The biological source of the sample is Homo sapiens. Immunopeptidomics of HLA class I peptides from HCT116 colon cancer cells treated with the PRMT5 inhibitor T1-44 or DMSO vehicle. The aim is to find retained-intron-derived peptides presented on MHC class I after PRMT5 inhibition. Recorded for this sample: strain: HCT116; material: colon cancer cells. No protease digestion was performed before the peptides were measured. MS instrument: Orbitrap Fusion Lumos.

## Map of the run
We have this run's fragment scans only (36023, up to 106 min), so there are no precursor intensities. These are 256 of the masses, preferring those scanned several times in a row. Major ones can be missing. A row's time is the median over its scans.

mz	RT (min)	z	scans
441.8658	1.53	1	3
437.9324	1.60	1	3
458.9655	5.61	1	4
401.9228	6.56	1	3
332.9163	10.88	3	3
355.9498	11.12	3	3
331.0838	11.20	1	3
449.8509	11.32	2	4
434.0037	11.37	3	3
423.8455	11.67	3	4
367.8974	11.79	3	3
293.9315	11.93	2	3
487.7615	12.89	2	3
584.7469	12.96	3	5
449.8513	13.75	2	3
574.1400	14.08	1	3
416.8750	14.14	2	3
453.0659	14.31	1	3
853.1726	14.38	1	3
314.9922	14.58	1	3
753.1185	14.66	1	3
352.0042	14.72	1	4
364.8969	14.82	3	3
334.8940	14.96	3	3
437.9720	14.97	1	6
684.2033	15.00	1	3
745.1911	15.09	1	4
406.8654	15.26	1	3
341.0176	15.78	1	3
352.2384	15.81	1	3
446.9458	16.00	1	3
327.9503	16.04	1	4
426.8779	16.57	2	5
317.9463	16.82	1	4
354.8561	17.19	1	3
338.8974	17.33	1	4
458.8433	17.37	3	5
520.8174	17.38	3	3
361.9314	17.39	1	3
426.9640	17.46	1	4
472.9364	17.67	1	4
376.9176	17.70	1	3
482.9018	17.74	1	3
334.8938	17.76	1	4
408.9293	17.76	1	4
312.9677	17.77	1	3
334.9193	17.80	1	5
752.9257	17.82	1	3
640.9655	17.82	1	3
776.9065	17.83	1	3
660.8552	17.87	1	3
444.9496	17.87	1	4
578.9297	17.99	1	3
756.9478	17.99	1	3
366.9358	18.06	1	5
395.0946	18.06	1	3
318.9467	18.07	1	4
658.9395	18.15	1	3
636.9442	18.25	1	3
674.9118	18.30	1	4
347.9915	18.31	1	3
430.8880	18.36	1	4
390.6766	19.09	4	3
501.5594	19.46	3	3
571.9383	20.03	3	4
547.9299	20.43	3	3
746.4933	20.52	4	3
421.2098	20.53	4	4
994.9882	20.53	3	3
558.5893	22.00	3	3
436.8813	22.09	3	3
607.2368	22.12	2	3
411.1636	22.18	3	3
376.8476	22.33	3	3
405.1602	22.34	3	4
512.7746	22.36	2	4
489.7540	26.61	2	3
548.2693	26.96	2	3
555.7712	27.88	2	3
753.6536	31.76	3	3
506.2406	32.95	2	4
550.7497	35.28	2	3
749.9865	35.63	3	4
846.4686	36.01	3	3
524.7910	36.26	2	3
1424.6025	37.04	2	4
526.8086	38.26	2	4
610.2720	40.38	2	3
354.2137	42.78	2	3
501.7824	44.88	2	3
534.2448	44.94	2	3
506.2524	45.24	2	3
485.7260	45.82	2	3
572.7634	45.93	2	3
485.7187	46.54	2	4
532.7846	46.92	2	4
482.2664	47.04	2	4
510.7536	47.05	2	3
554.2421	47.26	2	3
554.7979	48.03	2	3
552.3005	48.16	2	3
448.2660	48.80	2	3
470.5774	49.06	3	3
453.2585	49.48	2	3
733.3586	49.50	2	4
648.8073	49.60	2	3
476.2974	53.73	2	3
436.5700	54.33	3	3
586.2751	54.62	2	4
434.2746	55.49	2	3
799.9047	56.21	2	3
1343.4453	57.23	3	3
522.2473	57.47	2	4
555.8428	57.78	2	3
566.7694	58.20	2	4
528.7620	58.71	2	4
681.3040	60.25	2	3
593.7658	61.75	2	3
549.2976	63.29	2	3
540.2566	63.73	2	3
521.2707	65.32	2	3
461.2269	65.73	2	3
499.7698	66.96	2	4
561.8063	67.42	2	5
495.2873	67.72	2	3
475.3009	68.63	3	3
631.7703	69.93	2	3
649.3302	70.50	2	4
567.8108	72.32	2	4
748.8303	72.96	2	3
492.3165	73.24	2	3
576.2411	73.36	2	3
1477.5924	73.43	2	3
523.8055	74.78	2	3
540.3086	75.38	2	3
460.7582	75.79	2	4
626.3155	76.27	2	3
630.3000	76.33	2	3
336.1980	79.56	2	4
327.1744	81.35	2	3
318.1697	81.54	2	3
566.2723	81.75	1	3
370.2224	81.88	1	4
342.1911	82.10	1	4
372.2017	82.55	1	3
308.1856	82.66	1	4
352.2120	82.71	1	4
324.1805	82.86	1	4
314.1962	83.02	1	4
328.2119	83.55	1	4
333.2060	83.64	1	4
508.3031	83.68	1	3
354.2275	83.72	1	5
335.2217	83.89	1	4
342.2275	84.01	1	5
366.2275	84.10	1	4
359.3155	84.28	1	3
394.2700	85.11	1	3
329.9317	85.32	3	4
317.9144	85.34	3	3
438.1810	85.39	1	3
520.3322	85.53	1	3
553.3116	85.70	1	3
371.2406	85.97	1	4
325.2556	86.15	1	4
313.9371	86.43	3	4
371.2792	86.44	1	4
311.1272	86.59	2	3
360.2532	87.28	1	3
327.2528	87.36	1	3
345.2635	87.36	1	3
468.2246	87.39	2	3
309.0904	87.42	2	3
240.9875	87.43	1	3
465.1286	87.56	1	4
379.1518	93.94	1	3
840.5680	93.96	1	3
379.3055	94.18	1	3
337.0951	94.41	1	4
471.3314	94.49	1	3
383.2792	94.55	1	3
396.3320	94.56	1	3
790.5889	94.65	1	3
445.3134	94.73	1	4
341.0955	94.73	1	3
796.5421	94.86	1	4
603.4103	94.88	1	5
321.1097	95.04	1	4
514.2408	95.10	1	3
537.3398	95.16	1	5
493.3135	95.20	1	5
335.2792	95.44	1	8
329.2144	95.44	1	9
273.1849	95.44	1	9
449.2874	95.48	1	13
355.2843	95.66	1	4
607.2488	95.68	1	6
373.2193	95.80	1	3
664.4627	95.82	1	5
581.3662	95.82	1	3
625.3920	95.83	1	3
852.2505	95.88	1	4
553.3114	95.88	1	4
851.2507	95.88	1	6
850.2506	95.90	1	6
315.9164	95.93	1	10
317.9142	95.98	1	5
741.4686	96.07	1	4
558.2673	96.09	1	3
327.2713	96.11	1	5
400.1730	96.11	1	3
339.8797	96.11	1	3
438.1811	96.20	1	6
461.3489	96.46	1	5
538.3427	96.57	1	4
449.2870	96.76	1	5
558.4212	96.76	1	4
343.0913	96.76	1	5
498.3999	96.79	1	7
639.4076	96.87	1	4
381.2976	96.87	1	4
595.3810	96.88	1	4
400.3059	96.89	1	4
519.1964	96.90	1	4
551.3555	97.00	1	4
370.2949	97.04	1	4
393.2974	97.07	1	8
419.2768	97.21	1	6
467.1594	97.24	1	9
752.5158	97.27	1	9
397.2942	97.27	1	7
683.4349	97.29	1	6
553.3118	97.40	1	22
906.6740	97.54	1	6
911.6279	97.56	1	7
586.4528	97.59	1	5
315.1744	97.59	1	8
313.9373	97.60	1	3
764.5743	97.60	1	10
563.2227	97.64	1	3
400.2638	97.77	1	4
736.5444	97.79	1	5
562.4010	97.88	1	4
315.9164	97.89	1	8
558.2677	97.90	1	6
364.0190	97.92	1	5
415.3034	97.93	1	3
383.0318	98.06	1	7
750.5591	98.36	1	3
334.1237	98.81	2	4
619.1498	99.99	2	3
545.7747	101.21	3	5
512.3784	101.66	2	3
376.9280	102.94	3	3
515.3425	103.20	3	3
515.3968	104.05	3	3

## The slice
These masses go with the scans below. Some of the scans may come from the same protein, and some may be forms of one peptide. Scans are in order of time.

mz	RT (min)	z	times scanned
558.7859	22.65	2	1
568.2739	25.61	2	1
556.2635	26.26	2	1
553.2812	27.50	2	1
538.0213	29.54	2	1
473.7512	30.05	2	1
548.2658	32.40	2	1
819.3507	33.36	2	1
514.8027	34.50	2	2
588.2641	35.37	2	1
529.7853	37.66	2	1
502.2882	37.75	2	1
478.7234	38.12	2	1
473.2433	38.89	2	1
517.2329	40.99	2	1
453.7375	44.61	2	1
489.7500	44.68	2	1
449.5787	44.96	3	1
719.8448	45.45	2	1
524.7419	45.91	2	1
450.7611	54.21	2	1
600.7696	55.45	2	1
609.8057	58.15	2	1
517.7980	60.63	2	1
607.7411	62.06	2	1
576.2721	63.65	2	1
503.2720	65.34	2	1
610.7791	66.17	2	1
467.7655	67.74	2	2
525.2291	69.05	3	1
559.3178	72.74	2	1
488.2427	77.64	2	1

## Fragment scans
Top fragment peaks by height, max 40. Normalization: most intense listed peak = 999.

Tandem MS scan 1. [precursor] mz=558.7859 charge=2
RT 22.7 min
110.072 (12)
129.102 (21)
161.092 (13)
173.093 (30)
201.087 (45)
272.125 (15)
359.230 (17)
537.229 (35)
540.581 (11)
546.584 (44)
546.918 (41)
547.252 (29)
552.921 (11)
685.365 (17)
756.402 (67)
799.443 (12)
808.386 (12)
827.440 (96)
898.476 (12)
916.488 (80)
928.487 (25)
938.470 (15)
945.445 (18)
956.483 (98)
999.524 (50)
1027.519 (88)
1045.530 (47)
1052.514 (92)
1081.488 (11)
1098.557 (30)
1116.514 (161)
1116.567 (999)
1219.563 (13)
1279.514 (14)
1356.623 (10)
Candidate: AEAERKAAEAA, probability 99%
Ion assignments: 161.092 = y(2), 173.093 = a(2), 201.087 = b(2), 272.125 = b(3), 685.365 = b(6), 756.402 = b(7), 799.443 = a(8), 827.440 = b(8), 898.476 = y(9)-H2O, 916.488 = y(9), 928.487 = a(9), 938.470 = b(9)-H2O, 956.483 = b(9), 999.524 = a(10), 1027.519 = b(10), 1045.530 = y(10), 1116.567 = precursor

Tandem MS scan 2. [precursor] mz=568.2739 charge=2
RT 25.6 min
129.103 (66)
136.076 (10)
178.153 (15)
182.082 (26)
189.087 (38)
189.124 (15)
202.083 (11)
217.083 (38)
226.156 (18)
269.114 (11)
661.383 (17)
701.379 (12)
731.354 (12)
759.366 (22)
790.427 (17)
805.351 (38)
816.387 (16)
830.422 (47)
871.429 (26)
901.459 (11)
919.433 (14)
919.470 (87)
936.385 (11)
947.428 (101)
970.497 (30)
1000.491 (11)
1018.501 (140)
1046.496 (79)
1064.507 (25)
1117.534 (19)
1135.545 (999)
Candidate: SEEERKGMVA, probability 99%
Ion assignments: 189.087 = a(2), 189.124 = y(2), 217.083 = b(2), 661.383 = y(6), 759.366 = b(6), 790.427 = y(7), 816.387 = b(7), 901.459 = y(8)-H2O, 919.433 = a(8), 919.470 = y(8), 947.428 = b(8), 1018.501 = a(9), 1046.496 = b(9), 1135.545 = precursor

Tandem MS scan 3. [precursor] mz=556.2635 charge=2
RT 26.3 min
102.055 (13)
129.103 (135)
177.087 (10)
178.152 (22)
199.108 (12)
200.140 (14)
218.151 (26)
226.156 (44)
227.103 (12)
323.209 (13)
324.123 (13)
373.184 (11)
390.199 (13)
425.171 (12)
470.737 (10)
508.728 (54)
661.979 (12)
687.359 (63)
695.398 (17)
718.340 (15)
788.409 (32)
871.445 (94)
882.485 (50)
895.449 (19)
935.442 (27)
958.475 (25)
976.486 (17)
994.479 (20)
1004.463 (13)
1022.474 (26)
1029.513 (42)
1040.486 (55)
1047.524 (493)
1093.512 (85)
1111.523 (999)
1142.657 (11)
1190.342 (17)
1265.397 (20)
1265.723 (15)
Candidate: SERWKTM[Oxidation]SA, probability 90%
Ion assignments: 102.055 = immonium E, 177.087 = y(2), 324.123 = y(3), 373.184 = b(3), 425.171 = y(4), 687.359 = b(5), 788.409 = b(6), 871.445 = b(7)-CH4SO, 895.449 = y(7), 935.442 = b(7), 958.475 = b(8)-CH4SO, 994.479 = a(8), 1004.463 = b(8)-H2O, 1022.474 = b(8), 1111.523 = precursor

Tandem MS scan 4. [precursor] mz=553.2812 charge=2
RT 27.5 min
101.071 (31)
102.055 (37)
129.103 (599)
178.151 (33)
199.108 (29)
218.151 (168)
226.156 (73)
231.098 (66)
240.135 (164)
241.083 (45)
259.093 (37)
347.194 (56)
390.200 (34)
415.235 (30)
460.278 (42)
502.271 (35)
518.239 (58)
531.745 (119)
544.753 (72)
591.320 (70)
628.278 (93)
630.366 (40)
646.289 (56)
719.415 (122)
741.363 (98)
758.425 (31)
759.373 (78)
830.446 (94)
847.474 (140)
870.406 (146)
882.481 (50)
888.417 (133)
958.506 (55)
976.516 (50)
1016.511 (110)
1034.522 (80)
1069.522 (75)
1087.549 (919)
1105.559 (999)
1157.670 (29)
Candidate: EEQKMIEKA, probability 99%
Ion assignments: 101.071 = immonium Q, 102.055 = a(1), 218.151 = y(2), 231.098 = a(2), 241.083 = b(2)-H2O, 259.093 = b(2), 347.194 = y(3), 415.235 = y(7)-H2O^2, 460.278 = y(4), 502.271 = internal KMIE, 591.320 = y(5), 628.278 = b(5)-H2O, 646.289 = b(5), 719.415 = y(6), 741.363 = b(6)-H2O, 759.373 = b(6), 830.446 = y(7)-NH3, 847.474 = y(7), 870.406 = b(7)-H2O, 888.417 = b(7), 958.506 = y(8)-H2O, 976.516 = y(8), 1016.511 = b(8), 1105.559 = precursor

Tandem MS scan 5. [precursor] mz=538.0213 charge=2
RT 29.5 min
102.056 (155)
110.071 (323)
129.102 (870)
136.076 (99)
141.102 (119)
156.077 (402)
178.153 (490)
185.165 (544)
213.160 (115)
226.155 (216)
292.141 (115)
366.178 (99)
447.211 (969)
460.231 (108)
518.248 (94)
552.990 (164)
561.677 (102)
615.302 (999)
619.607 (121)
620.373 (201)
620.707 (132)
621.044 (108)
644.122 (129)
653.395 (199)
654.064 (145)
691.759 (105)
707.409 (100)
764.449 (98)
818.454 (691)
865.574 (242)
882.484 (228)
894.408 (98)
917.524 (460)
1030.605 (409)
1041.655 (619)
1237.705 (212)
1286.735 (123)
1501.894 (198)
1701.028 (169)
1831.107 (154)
Candidate: not identified

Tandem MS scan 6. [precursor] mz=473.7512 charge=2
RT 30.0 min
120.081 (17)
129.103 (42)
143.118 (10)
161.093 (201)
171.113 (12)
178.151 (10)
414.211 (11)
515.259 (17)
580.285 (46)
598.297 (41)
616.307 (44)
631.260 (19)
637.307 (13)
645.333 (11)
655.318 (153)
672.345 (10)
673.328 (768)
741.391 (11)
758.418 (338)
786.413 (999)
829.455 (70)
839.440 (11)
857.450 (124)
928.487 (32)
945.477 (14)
Candidate: REQTTGLAA, probability 99%
Ion assignments: 143.118 = internal GL-CO, 161.093 = y(2), 171.113 = internal GL, 414.211 = b(3), 515.259 = b(4), 598.297 = b(5)-H2O, 616.307 = b(5), 645.333 = a(6), 655.318 = b(6)-H2O, 673.328 = b(6), 758.418 = a(7), 786.413 = b(7), 829.455 = a(8), 839.440 = b(8)-H2O, 857.450 = b(8)

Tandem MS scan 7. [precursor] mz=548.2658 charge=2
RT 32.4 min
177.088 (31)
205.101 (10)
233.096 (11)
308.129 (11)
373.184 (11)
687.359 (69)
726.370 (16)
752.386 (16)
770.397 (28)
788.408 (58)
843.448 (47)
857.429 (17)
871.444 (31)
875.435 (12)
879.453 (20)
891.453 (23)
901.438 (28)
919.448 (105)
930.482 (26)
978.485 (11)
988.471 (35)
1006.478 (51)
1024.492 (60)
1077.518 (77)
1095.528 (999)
Against scan 3, the neutral mass is about 16.00 Da lighter. Shared peaks include scan 3's b(3), b(5), b(6) and y(2). Shifted by that mass: scan 3's b(7) to 919.448, b(8) to 1006.478, y(3) to 308.129, y(7) to 879.453.
Candidate: SERWKTMSA, probability 99%
Ion assignments: 177.088 = y(2), 308.129 = y(3), 373.184 = b(3), 687.359 = b(5), 770.397 = b(6)-H2O, 788.408 = b(6), 879.453 = y(7), 891.453 = a(7), 901.438 = b(7)-H2O, 919.448 = b(7), 978.485 = a(8), 988.471 = b(8)-H2O, 1006.478 = b(8), 1095.528 = precursor

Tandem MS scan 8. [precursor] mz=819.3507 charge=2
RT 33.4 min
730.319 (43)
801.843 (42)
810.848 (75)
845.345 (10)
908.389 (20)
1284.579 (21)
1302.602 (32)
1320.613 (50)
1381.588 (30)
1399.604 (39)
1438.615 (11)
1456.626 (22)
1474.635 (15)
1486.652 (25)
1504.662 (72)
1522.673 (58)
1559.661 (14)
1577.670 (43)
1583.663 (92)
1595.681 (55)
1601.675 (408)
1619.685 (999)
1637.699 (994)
Candidate: DSDRYRDGYRDGY, probability 99%
Ion assignments: 730.319 = y(6), 810.848 = precursor-NH3^2, 845.345 = y(7), 908.389 = b(7), 1284.579 = b(10), 1302.602 = y(10)-H2O, 1320.613 = y(10), 1381.588 = b(11)-H2O, 1399.604 = b(11), 1438.615 = b(12)-H2O, 1456.626 = b(12), 1504.662 = y(12)-H2O, 1522.673 = y(12), 1637.699 = precursor

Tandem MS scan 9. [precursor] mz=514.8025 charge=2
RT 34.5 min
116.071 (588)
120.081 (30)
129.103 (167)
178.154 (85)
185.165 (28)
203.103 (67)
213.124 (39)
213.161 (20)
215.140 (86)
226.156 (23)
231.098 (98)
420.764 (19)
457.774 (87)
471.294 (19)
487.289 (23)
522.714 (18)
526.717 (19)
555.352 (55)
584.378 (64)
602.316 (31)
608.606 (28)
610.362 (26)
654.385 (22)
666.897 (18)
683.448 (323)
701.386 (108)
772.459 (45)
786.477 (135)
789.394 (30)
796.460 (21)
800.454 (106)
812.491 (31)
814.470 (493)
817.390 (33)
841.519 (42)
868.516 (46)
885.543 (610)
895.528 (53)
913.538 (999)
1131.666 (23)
Candidate: TEKKDVLVP, probability 99%
Ion assignments: 116.071 = y(1), 185.165 = internal VL-CO, 203.103 = a(2), 213.161 = internal VL, 215.140 = y(2), 231.098 = b(2), 471.294 = internal KKDV, 487.289 = b(4), 602.316 = b(5), 701.386 = b(6), 786.477 = a(7), 796.460 = b(7)-H2O, 814.470 = b(7), 885.543 = a(8), 895.528 = b(8)-H2O, 913.538 = b(8)

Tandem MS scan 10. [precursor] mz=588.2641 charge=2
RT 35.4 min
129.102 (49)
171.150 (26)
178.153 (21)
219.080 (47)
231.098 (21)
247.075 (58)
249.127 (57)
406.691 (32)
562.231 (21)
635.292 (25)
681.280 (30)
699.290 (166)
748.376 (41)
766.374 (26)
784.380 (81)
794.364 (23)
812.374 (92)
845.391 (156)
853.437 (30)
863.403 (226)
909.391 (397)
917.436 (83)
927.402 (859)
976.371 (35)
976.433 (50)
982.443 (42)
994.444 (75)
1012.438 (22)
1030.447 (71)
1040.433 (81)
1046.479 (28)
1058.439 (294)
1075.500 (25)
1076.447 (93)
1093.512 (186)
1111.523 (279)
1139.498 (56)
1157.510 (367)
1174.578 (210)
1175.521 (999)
Candidate: EEM[Oxidation]RHIDMV, probability 99%
Ion assignments: 231.098 = a(2), 249.127 = y(2), 406.691 = b(6)^2, 562.231 = b(4), 635.292 = b(5)-CH4SO, 681.280 = b(5)-H2O, 699.290 = b(5), 748.376 = b(6)-CH4SO, 784.380 = a(6), 794.364 = b(6)-H2O, 812.374 = b(6), 853.437 = y(7)-CH4SO, 863.403 = b(7)-CH4SO, 909.391 = b(7)-H2O, 917.436 = y(7), 927.402 = b(7), 994.444 = b(8)-CH4SO, 1030.447 = a(8), 1040.433 = b(8)-H2O, 1046.479 = y(8), 1058.439 = b(8), 1175.521 = precursor

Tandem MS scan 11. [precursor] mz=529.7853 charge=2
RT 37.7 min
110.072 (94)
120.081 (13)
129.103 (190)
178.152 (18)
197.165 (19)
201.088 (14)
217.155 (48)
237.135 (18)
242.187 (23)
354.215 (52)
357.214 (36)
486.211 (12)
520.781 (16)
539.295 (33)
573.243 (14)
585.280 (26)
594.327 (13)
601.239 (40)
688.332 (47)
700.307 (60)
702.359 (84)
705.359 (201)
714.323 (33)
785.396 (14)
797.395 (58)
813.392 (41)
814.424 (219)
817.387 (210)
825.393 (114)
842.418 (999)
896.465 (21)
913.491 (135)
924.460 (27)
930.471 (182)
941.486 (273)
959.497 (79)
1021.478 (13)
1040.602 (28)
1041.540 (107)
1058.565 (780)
Candidate: KLDYGQHVV, probability 99%
Ion assignments: 110.072 = immonium H, 217.155 = y(2), 237.135 = internal HV, 242.187 = b(2), 354.215 = y(3), 357.214 = b(3), 486.211 = internal YGQH, 520.781 = precursor-H2O^2, 539.295 = y(5), 688.332 = b(6)-NH3, 702.359 = y(6), 705.359 = b(6), 814.424 = a(7), 817.387 = y(7), 825.393 = b(7)-NH3, 842.418 = b(7), 913.491 = a(8), 924.460 = b(8)-NH3, 930.471 = y(8), 941.486 = b(8), 1058.565 = precursor

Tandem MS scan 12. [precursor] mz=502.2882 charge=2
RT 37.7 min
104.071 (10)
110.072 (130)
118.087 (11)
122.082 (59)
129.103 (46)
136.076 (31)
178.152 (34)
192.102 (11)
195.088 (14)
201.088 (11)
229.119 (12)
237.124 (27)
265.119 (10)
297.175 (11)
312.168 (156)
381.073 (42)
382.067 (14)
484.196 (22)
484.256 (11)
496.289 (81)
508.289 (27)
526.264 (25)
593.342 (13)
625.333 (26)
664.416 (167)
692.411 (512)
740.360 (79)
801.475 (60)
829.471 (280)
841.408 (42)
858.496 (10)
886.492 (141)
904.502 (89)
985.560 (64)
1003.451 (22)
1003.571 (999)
Candidate: RLPEPVHGV, probability 99%
Ion assignments: 110.072 = immonium H, 118.087 = y(1), 195.088 = internal HG, 297.175 = b(5)^2, 312.168 = y(3), 496.289 = b(4), 508.289 = y(5), 593.342 = b(5), 664.416 = a(6), 692.411 = b(6), 801.475 = a(7), 829.471 = b(7), 858.496 = a(8), 886.492 = b(8), 1003.571 = precursor
Probable co-eluting peptide: YTDVSTRY (2+, m/z 502.74): 265.119 = b(2), 526.264 = y(4), 625.333 = y(5), 740.360 = y(6), 841.408 = y(7)

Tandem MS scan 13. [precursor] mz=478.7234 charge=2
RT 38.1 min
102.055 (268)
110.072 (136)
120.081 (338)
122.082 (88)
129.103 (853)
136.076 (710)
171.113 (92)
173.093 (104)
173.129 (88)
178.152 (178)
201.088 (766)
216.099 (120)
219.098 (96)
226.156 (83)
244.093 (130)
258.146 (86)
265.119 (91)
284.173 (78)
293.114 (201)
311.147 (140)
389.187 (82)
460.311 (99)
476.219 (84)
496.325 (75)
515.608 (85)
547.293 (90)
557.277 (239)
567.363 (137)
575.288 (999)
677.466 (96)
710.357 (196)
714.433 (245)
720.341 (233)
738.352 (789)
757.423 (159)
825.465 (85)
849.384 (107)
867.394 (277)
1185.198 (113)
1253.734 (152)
Candidate: KEMSVYEA, probability 99%
Ion assignments: 102.055 = immonium E, 136.076 = immonium Y, 201.088 = y(2)-H2O, 219.098 = y(2), 258.146 = b(2), 265.119 = internal YE-CO, 293.114 = internal YE, 389.187 = b(3), 476.219 = b(4), 547.293 = a(5), 557.277 = b(5)-H2O, 575.288 = b(5), 710.357 = a(6), 720.341 = b(6)-H2O, 738.352 = b(6), 849.384 = b(7)-H2O, 867.394 = b(7)

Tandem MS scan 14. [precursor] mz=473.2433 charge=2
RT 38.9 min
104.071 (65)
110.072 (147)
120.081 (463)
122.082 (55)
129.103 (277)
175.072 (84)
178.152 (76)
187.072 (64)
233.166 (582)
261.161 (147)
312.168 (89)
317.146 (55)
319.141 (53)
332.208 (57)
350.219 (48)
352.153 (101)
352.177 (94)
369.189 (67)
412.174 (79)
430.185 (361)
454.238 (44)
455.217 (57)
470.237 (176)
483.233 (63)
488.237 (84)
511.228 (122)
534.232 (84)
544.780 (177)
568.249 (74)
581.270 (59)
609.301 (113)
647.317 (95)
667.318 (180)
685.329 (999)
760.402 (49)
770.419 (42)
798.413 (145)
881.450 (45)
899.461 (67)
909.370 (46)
Candidate: FLSQTGHGV, probability 99%
Ion assignments: 110.072 = immonium H, 120.081 = immonium F, 233.166 = a(2), 261.161 = b(2), 312.168 = y(3), 317.146 = internal SQT, 369.189 = y(4), 470.237 = y(5), 581.270 = y(6)-NH3, 667.318 = y(7)-H2O, 685.329 = y(7), 798.413 = y(8)

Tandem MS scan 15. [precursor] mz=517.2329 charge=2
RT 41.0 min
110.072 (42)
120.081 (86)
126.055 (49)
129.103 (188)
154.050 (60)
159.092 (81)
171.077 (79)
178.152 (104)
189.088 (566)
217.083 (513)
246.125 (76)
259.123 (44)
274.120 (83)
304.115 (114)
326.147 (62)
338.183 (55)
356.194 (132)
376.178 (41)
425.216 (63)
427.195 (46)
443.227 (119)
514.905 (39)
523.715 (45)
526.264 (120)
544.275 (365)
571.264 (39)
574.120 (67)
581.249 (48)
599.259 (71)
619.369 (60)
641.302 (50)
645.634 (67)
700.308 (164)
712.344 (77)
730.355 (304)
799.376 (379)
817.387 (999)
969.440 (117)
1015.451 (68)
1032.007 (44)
Candidate: SESWTSHTV, probability 99%
Ion assignments: 110.072 = immonium H, 159.092 = immonium W, 189.088 = a(2), 217.083 = b(2), 246.125 = internal SW-CO, 274.120 = internal SW, 304.115 = b(3), 326.147 = internal TSH, 338.183 = y(3)-H2O, 356.194 = y(3), 425.216 = y(4)-H2O, 427.195 = internal TSHT, 443.227 = y(4), 526.264 = y(5)-H2O, 544.275 = y(5), 712.344 = y(6)-H2O, 730.355 = y(6), 799.376 = y(7)-H2O, 817.387 = y(7)

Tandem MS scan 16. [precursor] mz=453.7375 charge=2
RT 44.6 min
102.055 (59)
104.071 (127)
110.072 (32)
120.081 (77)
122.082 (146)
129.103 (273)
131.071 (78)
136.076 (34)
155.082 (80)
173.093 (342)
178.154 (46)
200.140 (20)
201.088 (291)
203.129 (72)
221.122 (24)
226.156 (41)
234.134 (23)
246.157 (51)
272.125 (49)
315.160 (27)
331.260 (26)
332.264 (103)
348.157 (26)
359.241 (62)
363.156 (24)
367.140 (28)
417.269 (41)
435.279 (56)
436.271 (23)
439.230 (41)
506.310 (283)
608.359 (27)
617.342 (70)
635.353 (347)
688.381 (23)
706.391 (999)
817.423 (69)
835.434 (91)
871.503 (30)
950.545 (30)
Candidate: AEAEFIRA, probability 99%
Ion assignments: 102.055 = immonium E, 120.081 = immonium F, 173.093 = a(2), 201.088 = b(2), 246.157 = y(2), 272.125 = b(3), 348.157 = internal AEF, 359.241 = y(3), 506.310 = y(4), 617.342 = y(5)-H2O, 635.353 = y(5), 688.381 = y(6)-H2O, 706.391 = y(6), 817.423 = b(7), 835.434 = y(7)

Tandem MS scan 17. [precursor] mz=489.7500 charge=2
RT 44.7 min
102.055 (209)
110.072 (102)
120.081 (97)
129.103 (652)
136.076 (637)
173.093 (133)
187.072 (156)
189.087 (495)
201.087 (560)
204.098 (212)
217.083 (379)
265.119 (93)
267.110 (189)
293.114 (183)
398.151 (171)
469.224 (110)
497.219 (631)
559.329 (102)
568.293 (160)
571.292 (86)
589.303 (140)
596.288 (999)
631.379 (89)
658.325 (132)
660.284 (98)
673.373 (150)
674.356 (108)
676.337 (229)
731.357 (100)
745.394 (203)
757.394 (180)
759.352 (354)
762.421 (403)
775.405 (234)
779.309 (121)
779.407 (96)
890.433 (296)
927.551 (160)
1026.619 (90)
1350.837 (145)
Candidate: SEMKLSVNA, probability 99%
Ion assignments: 102.055 = immonium E, 187.072 = y(2)-NH3, 189.087 = a(2), 204.098 = y(2), 217.083 = b(2), 571.292 = b(5)-H2O, 589.303 = b(5), 631.379 = y(6), 658.325 = b(6)-H2O, 676.337 = b(6), 745.394 = y(7)-NH3, 757.394 = b(7)-H2O, 762.421 = y(7), 775.405 = b(7)

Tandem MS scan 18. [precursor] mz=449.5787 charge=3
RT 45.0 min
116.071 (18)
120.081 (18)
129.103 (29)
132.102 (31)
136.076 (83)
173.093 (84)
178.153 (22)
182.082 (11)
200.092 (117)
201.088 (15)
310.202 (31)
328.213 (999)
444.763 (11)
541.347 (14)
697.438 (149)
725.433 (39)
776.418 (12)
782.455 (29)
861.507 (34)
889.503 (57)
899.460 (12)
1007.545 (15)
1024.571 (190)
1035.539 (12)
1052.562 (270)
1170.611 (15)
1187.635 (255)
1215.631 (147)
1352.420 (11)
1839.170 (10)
Candidate: KRDGRYIYYL, probability 90%
Ion assignments: 132.102 = y(1), 136.076 = immonium Y, 776.418 = b(6), 861.507 = a(7), 889.503 = b(7), 1024.571 = a(8), 1035.539 = b(8)-NH3, 1052.562 = b(8), 1187.635 = a(9), 1215.631 = b(9)
Probable co-eluting peptide: AEGVRVLGP (2+, m/z 449.26): 116.071 = y(1), 173.093 = y(2), 201.088 = b(2), 541.347 = y(5), 697.438 = y(7), 725.433 = b(7), 782.455 = b(8)

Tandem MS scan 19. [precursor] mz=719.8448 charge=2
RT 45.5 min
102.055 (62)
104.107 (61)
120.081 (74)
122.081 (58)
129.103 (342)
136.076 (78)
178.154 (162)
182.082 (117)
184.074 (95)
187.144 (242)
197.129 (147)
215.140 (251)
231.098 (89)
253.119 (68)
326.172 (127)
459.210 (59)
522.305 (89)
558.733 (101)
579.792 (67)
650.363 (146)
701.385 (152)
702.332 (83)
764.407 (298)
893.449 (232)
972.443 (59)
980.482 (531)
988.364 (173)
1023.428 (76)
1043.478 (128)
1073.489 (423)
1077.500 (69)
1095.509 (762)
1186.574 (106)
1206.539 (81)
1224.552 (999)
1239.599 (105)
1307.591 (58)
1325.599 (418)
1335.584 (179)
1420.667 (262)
Candidate: LTEDSENQRLAY, probability 99%
Ion assignments: 102.055 = immonium E, 136.076 = immonium Y, 182.082 = y(1), 187.144 = a(2), 197.129 = b(2)-H2O, 215.140 = b(2), 231.098 = internal TE, 253.119 = y(2), 326.172 = b(3)-H2O, 459.210 = b(4), 522.305 = y(4), 650.363 = y(5), 764.407 = y(6), 893.449 = y(7), 980.482 = y(8), 1073.489 = b(9), 1077.500 = y(9)-H2O, 1095.509 = y(9), 1186.574 = b(10), 1206.539 = y(10)-H2O, 1224.552 = y(10), 1239.599 = b(11)-H2O, 1307.591 = y(11)-H2O, 1325.599 = y(11)

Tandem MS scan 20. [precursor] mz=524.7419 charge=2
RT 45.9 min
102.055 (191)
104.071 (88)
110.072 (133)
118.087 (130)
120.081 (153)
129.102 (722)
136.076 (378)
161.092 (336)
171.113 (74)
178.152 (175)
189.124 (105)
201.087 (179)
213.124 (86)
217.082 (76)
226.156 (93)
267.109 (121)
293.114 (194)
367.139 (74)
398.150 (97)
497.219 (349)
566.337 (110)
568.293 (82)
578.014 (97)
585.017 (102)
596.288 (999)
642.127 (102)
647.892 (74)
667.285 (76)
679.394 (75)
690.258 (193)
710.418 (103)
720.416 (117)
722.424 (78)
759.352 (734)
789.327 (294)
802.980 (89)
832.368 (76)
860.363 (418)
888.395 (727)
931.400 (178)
Candidate: HEMVVYEAA, probability 99%
Ion assignments: 102.055 = immonium E, 110.072 = immonium H, 136.076 = immonium Y, 161.092 = y(2), 201.087 = internal EA, 267.109 = b(2), 293.114 = internal YE, 398.150 = b(3), 497.219 = b(4), 568.293 = a(5), 596.288 = b(5), 759.352 = b(6), 888.395 = b(7)

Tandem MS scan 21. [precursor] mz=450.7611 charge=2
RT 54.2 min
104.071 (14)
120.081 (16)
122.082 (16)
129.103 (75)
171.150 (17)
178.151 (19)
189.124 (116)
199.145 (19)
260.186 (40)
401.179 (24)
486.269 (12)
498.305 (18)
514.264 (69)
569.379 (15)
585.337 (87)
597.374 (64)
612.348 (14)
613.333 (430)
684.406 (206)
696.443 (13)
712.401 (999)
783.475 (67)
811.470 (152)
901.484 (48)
Candidate: DERIVVVA, probability 90%; else KQQEVVVA, probability 10%
The fragments do not clearly separate these candidates.
Ion assignments (best match): 171.150 = internal VV-CO, 189.124 = y(2), 199.145 = internal VV, 401.179 = b(3), 486.269 = a(4), 498.305 = internal ERIV, 514.264 = b(4), 585.337 = a(5), 613.333 = b(5), 684.406 = a(6), 712.401 = b(6), 783.475 = a(7), 811.470 = b(7)

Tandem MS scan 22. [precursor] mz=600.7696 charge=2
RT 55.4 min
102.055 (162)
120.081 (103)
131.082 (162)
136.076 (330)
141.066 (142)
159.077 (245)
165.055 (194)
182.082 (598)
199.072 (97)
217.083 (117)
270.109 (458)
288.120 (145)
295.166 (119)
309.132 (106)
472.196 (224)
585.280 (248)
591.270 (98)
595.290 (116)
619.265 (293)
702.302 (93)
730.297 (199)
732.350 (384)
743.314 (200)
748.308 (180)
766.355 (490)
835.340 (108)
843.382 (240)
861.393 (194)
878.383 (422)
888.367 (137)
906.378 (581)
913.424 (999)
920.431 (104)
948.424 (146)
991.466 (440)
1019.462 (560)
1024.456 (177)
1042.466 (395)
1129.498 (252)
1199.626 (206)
Candidate: ASEFGNHYLY, probability 99%
Ion assignments: 102.055 = immonium E, 120.081 = immonium F, 131.082 = a(2), 136.076 = immonium Y, 141.066 = b(2)-H2O, 159.077 = b(2), 182.082 = y(1), 199.072 = internal SE-H2O, 217.083 = internal SE, 270.109 = b(3)-H2O, 288.120 = b(3), 295.166 = y(2), 309.132 = internal GNH, 472.196 = internal GNHY, 595.290 = y(4), 743.314 = b(7), 766.355 = y(6), 878.383 = a(8), 888.367 = b(8)-H2O, 906.378 = b(8), 913.424 = y(7), 991.466 = a(9), 1019.462 = b(9), 1024.456 = y(8)-H2O, 1042.466 = y(8), 1129.498 = y(9)

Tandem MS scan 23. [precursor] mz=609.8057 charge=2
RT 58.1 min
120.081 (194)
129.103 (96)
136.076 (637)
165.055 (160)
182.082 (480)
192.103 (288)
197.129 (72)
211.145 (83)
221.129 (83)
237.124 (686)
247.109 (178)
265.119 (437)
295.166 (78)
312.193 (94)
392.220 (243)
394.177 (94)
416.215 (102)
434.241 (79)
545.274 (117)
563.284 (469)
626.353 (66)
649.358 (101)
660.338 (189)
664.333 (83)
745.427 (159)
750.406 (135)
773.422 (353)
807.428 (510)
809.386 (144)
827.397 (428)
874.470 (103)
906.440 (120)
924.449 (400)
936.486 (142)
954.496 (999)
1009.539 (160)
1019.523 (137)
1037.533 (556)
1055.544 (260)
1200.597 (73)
Candidate: YTFGTKEPLY, probability 99%
Ion assignments: 120.081 = immonium F, 136.076 = immonium Y, 182.082 = y(1), 211.145 = internal PL, 237.124 = a(2), 247.109 = b(2)-H2O, 265.119 = b(2), 295.166 = y(2), 392.220 = y(3), 394.177 = b(3)-H2O, 416.215 = internal GTKE, 434.241 = internal FGTK, 649.358 = y(5), 750.406 = y(6), 807.428 = y(7), 809.386 = b(7)-H2O, 827.397 = b(7), 906.440 = b(8)-H2O, 924.449 = b(8), 936.486 = y(8)-H2O, 954.496 = y(8), 1009.539 = a(9), 1019.523 = b(9)-H2O, 1037.533 = b(9), 1055.544 = y(9)

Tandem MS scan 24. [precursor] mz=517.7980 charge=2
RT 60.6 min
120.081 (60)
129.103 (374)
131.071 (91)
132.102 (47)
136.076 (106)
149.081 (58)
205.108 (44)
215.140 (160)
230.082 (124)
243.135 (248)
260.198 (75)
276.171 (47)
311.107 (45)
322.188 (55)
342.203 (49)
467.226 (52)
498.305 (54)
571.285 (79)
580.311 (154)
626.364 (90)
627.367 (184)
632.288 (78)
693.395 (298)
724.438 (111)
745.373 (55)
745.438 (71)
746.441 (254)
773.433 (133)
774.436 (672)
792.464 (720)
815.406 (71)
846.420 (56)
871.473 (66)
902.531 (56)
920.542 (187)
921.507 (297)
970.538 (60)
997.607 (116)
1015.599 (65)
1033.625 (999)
Candidate: IEVLIREY, probability 99%
Ion assignments: 136.076 = immonium Y, 215.140 = a(2), 243.135 = b(2), 342.203 = b(3), 467.226 = y(3), 580.311 = y(4), 693.395 = y(5), 792.464 = y(6), 921.507 = y(7)
Probable co-eluting peptide: YM[Oxidation]IAHITGL (2+, m/z 517.77): 132.102 = y(1), 311.107 = b(2), 632.288 = b(5), 724.438 = y(7), 745.373 = b(6), 846.420 = b(7), 871.473 = y(8)

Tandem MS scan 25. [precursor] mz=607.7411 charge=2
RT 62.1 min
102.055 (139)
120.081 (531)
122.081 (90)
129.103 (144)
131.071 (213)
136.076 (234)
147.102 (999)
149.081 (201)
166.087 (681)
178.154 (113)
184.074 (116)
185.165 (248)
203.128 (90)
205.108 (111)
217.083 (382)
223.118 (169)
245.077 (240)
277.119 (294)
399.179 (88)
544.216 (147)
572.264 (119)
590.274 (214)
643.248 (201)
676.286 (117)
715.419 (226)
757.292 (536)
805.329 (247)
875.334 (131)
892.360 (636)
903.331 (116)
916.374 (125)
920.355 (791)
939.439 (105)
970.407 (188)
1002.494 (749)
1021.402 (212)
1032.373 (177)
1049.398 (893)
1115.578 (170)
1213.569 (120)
Candidate: DENFHNYEF, probability 99%
Ion assignments: 102.055 = immonium E, 120.081 = immonium F, 136.076 = immonium Y, 166.087 = y(1), 217.083 = a(2), 245.077 = b(2), 277.119 = y(2)-H2O, 399.179 = internal NFH, 544.216 = internal HNYE, 643.248 = b(5), 757.292 = b(6), 892.360 = a(7), 903.331 = b(7)-NH3, 920.355 = b(7), 970.407 = y(7), 1021.402 = a(8), 1032.373 = b(8)-NH3, 1049.398 = b(8)

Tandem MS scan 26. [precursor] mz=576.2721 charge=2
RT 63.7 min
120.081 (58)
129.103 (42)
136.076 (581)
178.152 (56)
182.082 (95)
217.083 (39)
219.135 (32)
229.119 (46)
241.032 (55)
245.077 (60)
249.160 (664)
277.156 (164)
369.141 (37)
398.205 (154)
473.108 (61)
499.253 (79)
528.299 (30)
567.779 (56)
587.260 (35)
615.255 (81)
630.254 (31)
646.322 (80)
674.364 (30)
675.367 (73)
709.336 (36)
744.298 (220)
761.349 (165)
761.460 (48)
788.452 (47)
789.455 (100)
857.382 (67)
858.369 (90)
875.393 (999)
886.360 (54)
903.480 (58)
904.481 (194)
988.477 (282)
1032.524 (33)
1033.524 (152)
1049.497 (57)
Candidate: YLNDFTHEI, probability 99%
Ion assignments: 120.081 = immonium F, 136.076 = immonium Y, 249.160 = a(2), 277.156 = b(2), 398.205 = y(3), 499.253 = y(4), 646.322 = y(5), 761.349 = y(6), 857.382 = y(7)-H2O, 858.369 = y(7)-NH3, 875.393 = y(7), 988.477 = y(8)

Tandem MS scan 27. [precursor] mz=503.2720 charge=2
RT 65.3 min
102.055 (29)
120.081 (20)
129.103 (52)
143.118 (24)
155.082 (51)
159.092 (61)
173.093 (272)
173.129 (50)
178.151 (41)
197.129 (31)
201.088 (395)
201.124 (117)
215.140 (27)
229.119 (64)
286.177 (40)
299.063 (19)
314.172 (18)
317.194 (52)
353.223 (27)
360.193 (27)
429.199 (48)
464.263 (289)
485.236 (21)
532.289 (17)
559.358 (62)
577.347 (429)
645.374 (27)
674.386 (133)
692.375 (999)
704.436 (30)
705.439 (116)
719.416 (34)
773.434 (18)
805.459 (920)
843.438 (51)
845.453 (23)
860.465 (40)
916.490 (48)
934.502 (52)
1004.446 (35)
Candidate: AEIDLFRAA, probability 99%
Ion assignments: 102.055 = immonium E, 120.081 = immonium F, 173.093 = a(2), 201.088 = b(2), 201.124 = internal ID-CO, 229.119 = internal ID, 286.177 = a(3), 314.172 = b(3), 317.194 = y(3), 429.199 = b(4), 464.263 = y(4), 532.289 = internal DLFR, 577.347 = y(5), 692.375 = y(6), 805.459 = y(7), 845.453 = b(7), 916.490 = b(8), 934.502 = y(8)

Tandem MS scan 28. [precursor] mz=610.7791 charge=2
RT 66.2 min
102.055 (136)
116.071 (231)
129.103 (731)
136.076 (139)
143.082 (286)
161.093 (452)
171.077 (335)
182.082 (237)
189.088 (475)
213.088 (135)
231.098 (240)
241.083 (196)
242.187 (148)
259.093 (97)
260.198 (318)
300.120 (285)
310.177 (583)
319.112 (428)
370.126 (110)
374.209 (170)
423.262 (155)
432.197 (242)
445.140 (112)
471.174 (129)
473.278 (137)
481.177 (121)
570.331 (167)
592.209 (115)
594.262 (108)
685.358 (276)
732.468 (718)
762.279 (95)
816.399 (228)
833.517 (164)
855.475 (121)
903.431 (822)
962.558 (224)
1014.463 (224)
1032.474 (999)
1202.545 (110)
Candidate: STESMDFLKY, probability 99%
Ion assignments: 102.055 = immonium E, 136.076 = immonium Y, 161.093 = a(2), 171.077 = b(2)-H2O, 182.082 = y(1), 189.088 = b(2), 213.088 = internal TE-H2O, 231.098 = internal TE, 242.187 = internal LK, 300.120 = b(3)-H2O, 310.177 = y(2), 423.262 = y(3), 481.177 = internal SMDF, 570.331 = y(4), 685.358 = y(5), 816.399 = y(6), 903.431 = y(7), 1014.463 = y(8)-H2O, 1032.474 = y(8)

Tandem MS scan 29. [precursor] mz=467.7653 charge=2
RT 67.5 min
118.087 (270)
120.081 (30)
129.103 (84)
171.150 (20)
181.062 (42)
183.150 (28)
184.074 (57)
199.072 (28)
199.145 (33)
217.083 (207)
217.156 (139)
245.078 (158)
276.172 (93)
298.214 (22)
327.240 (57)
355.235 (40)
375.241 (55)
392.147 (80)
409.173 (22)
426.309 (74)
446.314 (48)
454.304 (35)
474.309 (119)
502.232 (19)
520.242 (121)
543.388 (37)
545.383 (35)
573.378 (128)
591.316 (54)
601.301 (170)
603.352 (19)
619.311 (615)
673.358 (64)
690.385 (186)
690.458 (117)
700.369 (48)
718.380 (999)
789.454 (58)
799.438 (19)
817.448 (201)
Candidate: DEFKVVVV, probability 99%
Ion assignments: 118.087 = y(1), 120.081 = immonium F, 199.145 = y(2)-H2O, 217.083 = a(2), 217.156 = y(2), 245.078 = b(2), 276.172 = internal FK, 298.214 = y(3)-H2O, 327.240 = internal KVV, 375.241 = internal FKV, 392.147 = b(3), 426.309 = internal KVVV, 474.309 = internal FKVV, 502.232 = b(4)-H2O, 520.242 = b(4), 543.388 = y(5), 591.316 = a(5), 601.301 = b(5)-H2O, 619.311 = b(5), 690.385 = a(6), 690.458 = y(6), 700.369 = b(6)-H2O, 718.380 = b(6), 789.454 = a(7), 799.438 = b(7)-H2O, 817.448 = b(7)

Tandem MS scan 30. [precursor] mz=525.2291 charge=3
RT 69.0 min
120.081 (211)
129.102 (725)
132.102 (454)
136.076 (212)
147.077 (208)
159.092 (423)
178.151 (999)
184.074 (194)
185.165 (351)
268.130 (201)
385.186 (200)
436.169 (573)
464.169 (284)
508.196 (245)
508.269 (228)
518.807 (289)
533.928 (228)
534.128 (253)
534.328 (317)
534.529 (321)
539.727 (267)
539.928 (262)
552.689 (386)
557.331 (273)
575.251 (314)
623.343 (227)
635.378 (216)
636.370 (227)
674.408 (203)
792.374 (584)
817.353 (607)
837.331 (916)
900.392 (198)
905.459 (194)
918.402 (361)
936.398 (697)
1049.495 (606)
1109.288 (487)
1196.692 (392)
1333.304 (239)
Candidate: unknown

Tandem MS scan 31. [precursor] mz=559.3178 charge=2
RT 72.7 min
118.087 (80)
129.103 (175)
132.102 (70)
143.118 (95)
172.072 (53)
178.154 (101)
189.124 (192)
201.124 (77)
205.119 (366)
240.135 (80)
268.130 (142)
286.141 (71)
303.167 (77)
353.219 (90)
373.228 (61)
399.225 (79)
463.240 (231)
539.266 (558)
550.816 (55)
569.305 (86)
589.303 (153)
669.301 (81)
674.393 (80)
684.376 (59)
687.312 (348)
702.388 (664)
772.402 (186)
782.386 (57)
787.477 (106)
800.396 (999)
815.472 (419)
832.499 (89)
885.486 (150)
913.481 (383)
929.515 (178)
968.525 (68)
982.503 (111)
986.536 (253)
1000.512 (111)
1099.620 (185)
Candidate: KLMSEILNGI, probability 99%
Ion assignments: 132.102 = y(1), 189.124 = y(2), 286.141 = y(3)-NH3, 303.167 = y(3), 373.228 = b(3), 399.225 = y(4)-NH3, 589.303 = b(5), 674.393 = a(6), 684.376 = b(6)-H2O, 702.388 = b(6), 787.477 = a(7), 815.472 = b(7), 929.515 = b(8), 968.525 = b(9)-H2O, 986.536 = b(9)

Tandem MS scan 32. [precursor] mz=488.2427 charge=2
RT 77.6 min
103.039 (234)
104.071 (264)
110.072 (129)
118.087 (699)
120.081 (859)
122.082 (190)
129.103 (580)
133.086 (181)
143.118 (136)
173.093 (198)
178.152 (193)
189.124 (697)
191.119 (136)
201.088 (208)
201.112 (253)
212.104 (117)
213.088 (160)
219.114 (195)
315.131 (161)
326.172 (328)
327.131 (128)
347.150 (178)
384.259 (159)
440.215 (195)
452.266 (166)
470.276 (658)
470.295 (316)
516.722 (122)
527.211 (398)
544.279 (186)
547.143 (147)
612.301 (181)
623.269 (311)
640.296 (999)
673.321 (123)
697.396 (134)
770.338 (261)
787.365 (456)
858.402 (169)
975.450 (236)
Candidate: AENPDIFAV, probability 99%
Ion assignments: 118.087 = y(1), 120.081 = immonium F, 173.093 = a(2), 189.124 = y(2), 191.119 = internal FA-CO, 201.088 = b(2), 212.104 = internal NP, 213.088 = internal PD, 219.114 = internal FA, 315.131 = b(3), 326.172 = internal PDI, 327.131 = internal NPD, 440.215 = internal NPDI, 527.211 = b(5), 544.279 = internal PDIFA, 612.301 = a(6), 623.269 = b(6)-NH3, 640.296 = b(6), 770.338 = b(7)-NH3, 787.365 = b(7), 858.402 = b(8)

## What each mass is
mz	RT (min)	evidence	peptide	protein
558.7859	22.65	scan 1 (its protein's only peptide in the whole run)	AEAERKAAEAA	MRFAP1L2 (rests on one peptide)
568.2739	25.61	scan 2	SEEERKGMVA	NQO2
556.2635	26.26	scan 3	SERWKTM[Oxidation]SA	HMGB1 (or a close relative)
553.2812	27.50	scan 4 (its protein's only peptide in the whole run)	EEQKMIEKA	TIMM22 (rests on one peptide)
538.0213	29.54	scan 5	unlabelled	-
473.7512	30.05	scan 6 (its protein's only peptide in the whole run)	REQTTGLAA	GRIPAP1 (rests on one peptide)
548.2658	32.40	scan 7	SERWKTMSA	HMGB1 (or a close relative)
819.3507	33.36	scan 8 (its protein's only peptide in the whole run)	DSDRYRDGYRDGY	EIF4B (rests on one peptide)
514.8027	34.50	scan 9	TEKKDVLVP	NBR1
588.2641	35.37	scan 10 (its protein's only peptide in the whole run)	EEM[Oxidation]RHIDMV	HK2 (rests on one peptide)
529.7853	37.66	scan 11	KLDYGQHVV	EIF4A3
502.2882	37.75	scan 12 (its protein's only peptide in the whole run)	RLPEPVHGV	WDR90 (rests on one peptide)
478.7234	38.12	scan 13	KEMSVYEA	PLEC
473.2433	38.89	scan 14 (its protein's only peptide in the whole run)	FLSQTGHGV	FCHO1 (rests on one peptide)
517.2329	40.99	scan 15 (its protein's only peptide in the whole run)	SESWTSHTV	ATG4C (rests on one peptide)
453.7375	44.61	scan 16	AEAEFIRA	IFT172
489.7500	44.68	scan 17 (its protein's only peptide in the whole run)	SEMKLSVNA	ARPC4 (rests on one peptide)
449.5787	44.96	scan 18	KRDGRYIYYL	OARD1
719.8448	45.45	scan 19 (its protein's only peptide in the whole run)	LTEDSENQRLAY	E2F3 (rests on one peptide)
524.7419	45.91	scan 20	HEMVVYEAA	COPG1
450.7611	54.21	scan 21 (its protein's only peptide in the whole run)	DERIVVVA	DIP2B (rests on one peptide)
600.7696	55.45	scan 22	ASEFGNHYLY	SF3B3
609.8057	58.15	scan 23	YTFGTKEPLY	NUDT21
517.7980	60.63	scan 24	IEVLIREY	RBM25
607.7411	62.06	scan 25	DENFHNYEF	TBC1D32
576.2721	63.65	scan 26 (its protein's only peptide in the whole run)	YLNDFTHEI	IKZF5 (rests on one peptide)
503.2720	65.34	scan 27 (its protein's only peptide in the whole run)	AEIDLFRAA	KLHL26 (rests on one peptide)
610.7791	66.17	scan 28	STESMDFLKY	NRDC
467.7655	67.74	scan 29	DEFKVVVV	COPG1 (or a close relative)
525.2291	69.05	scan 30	unlabelled	-
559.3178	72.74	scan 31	KLMSEILNGI	ABCC3
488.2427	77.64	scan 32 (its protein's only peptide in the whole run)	AENPDIFAV	SLC7A1 (rests on one peptide)

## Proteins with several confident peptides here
- Scans 20 and 29: 2 peptides of Coatomer subunit gamma-1 (COPG1, Q9Y678). These scans cover residues 263-271 and 373-380 of its 874 residues. 1 of the peptides could also come from a close relative.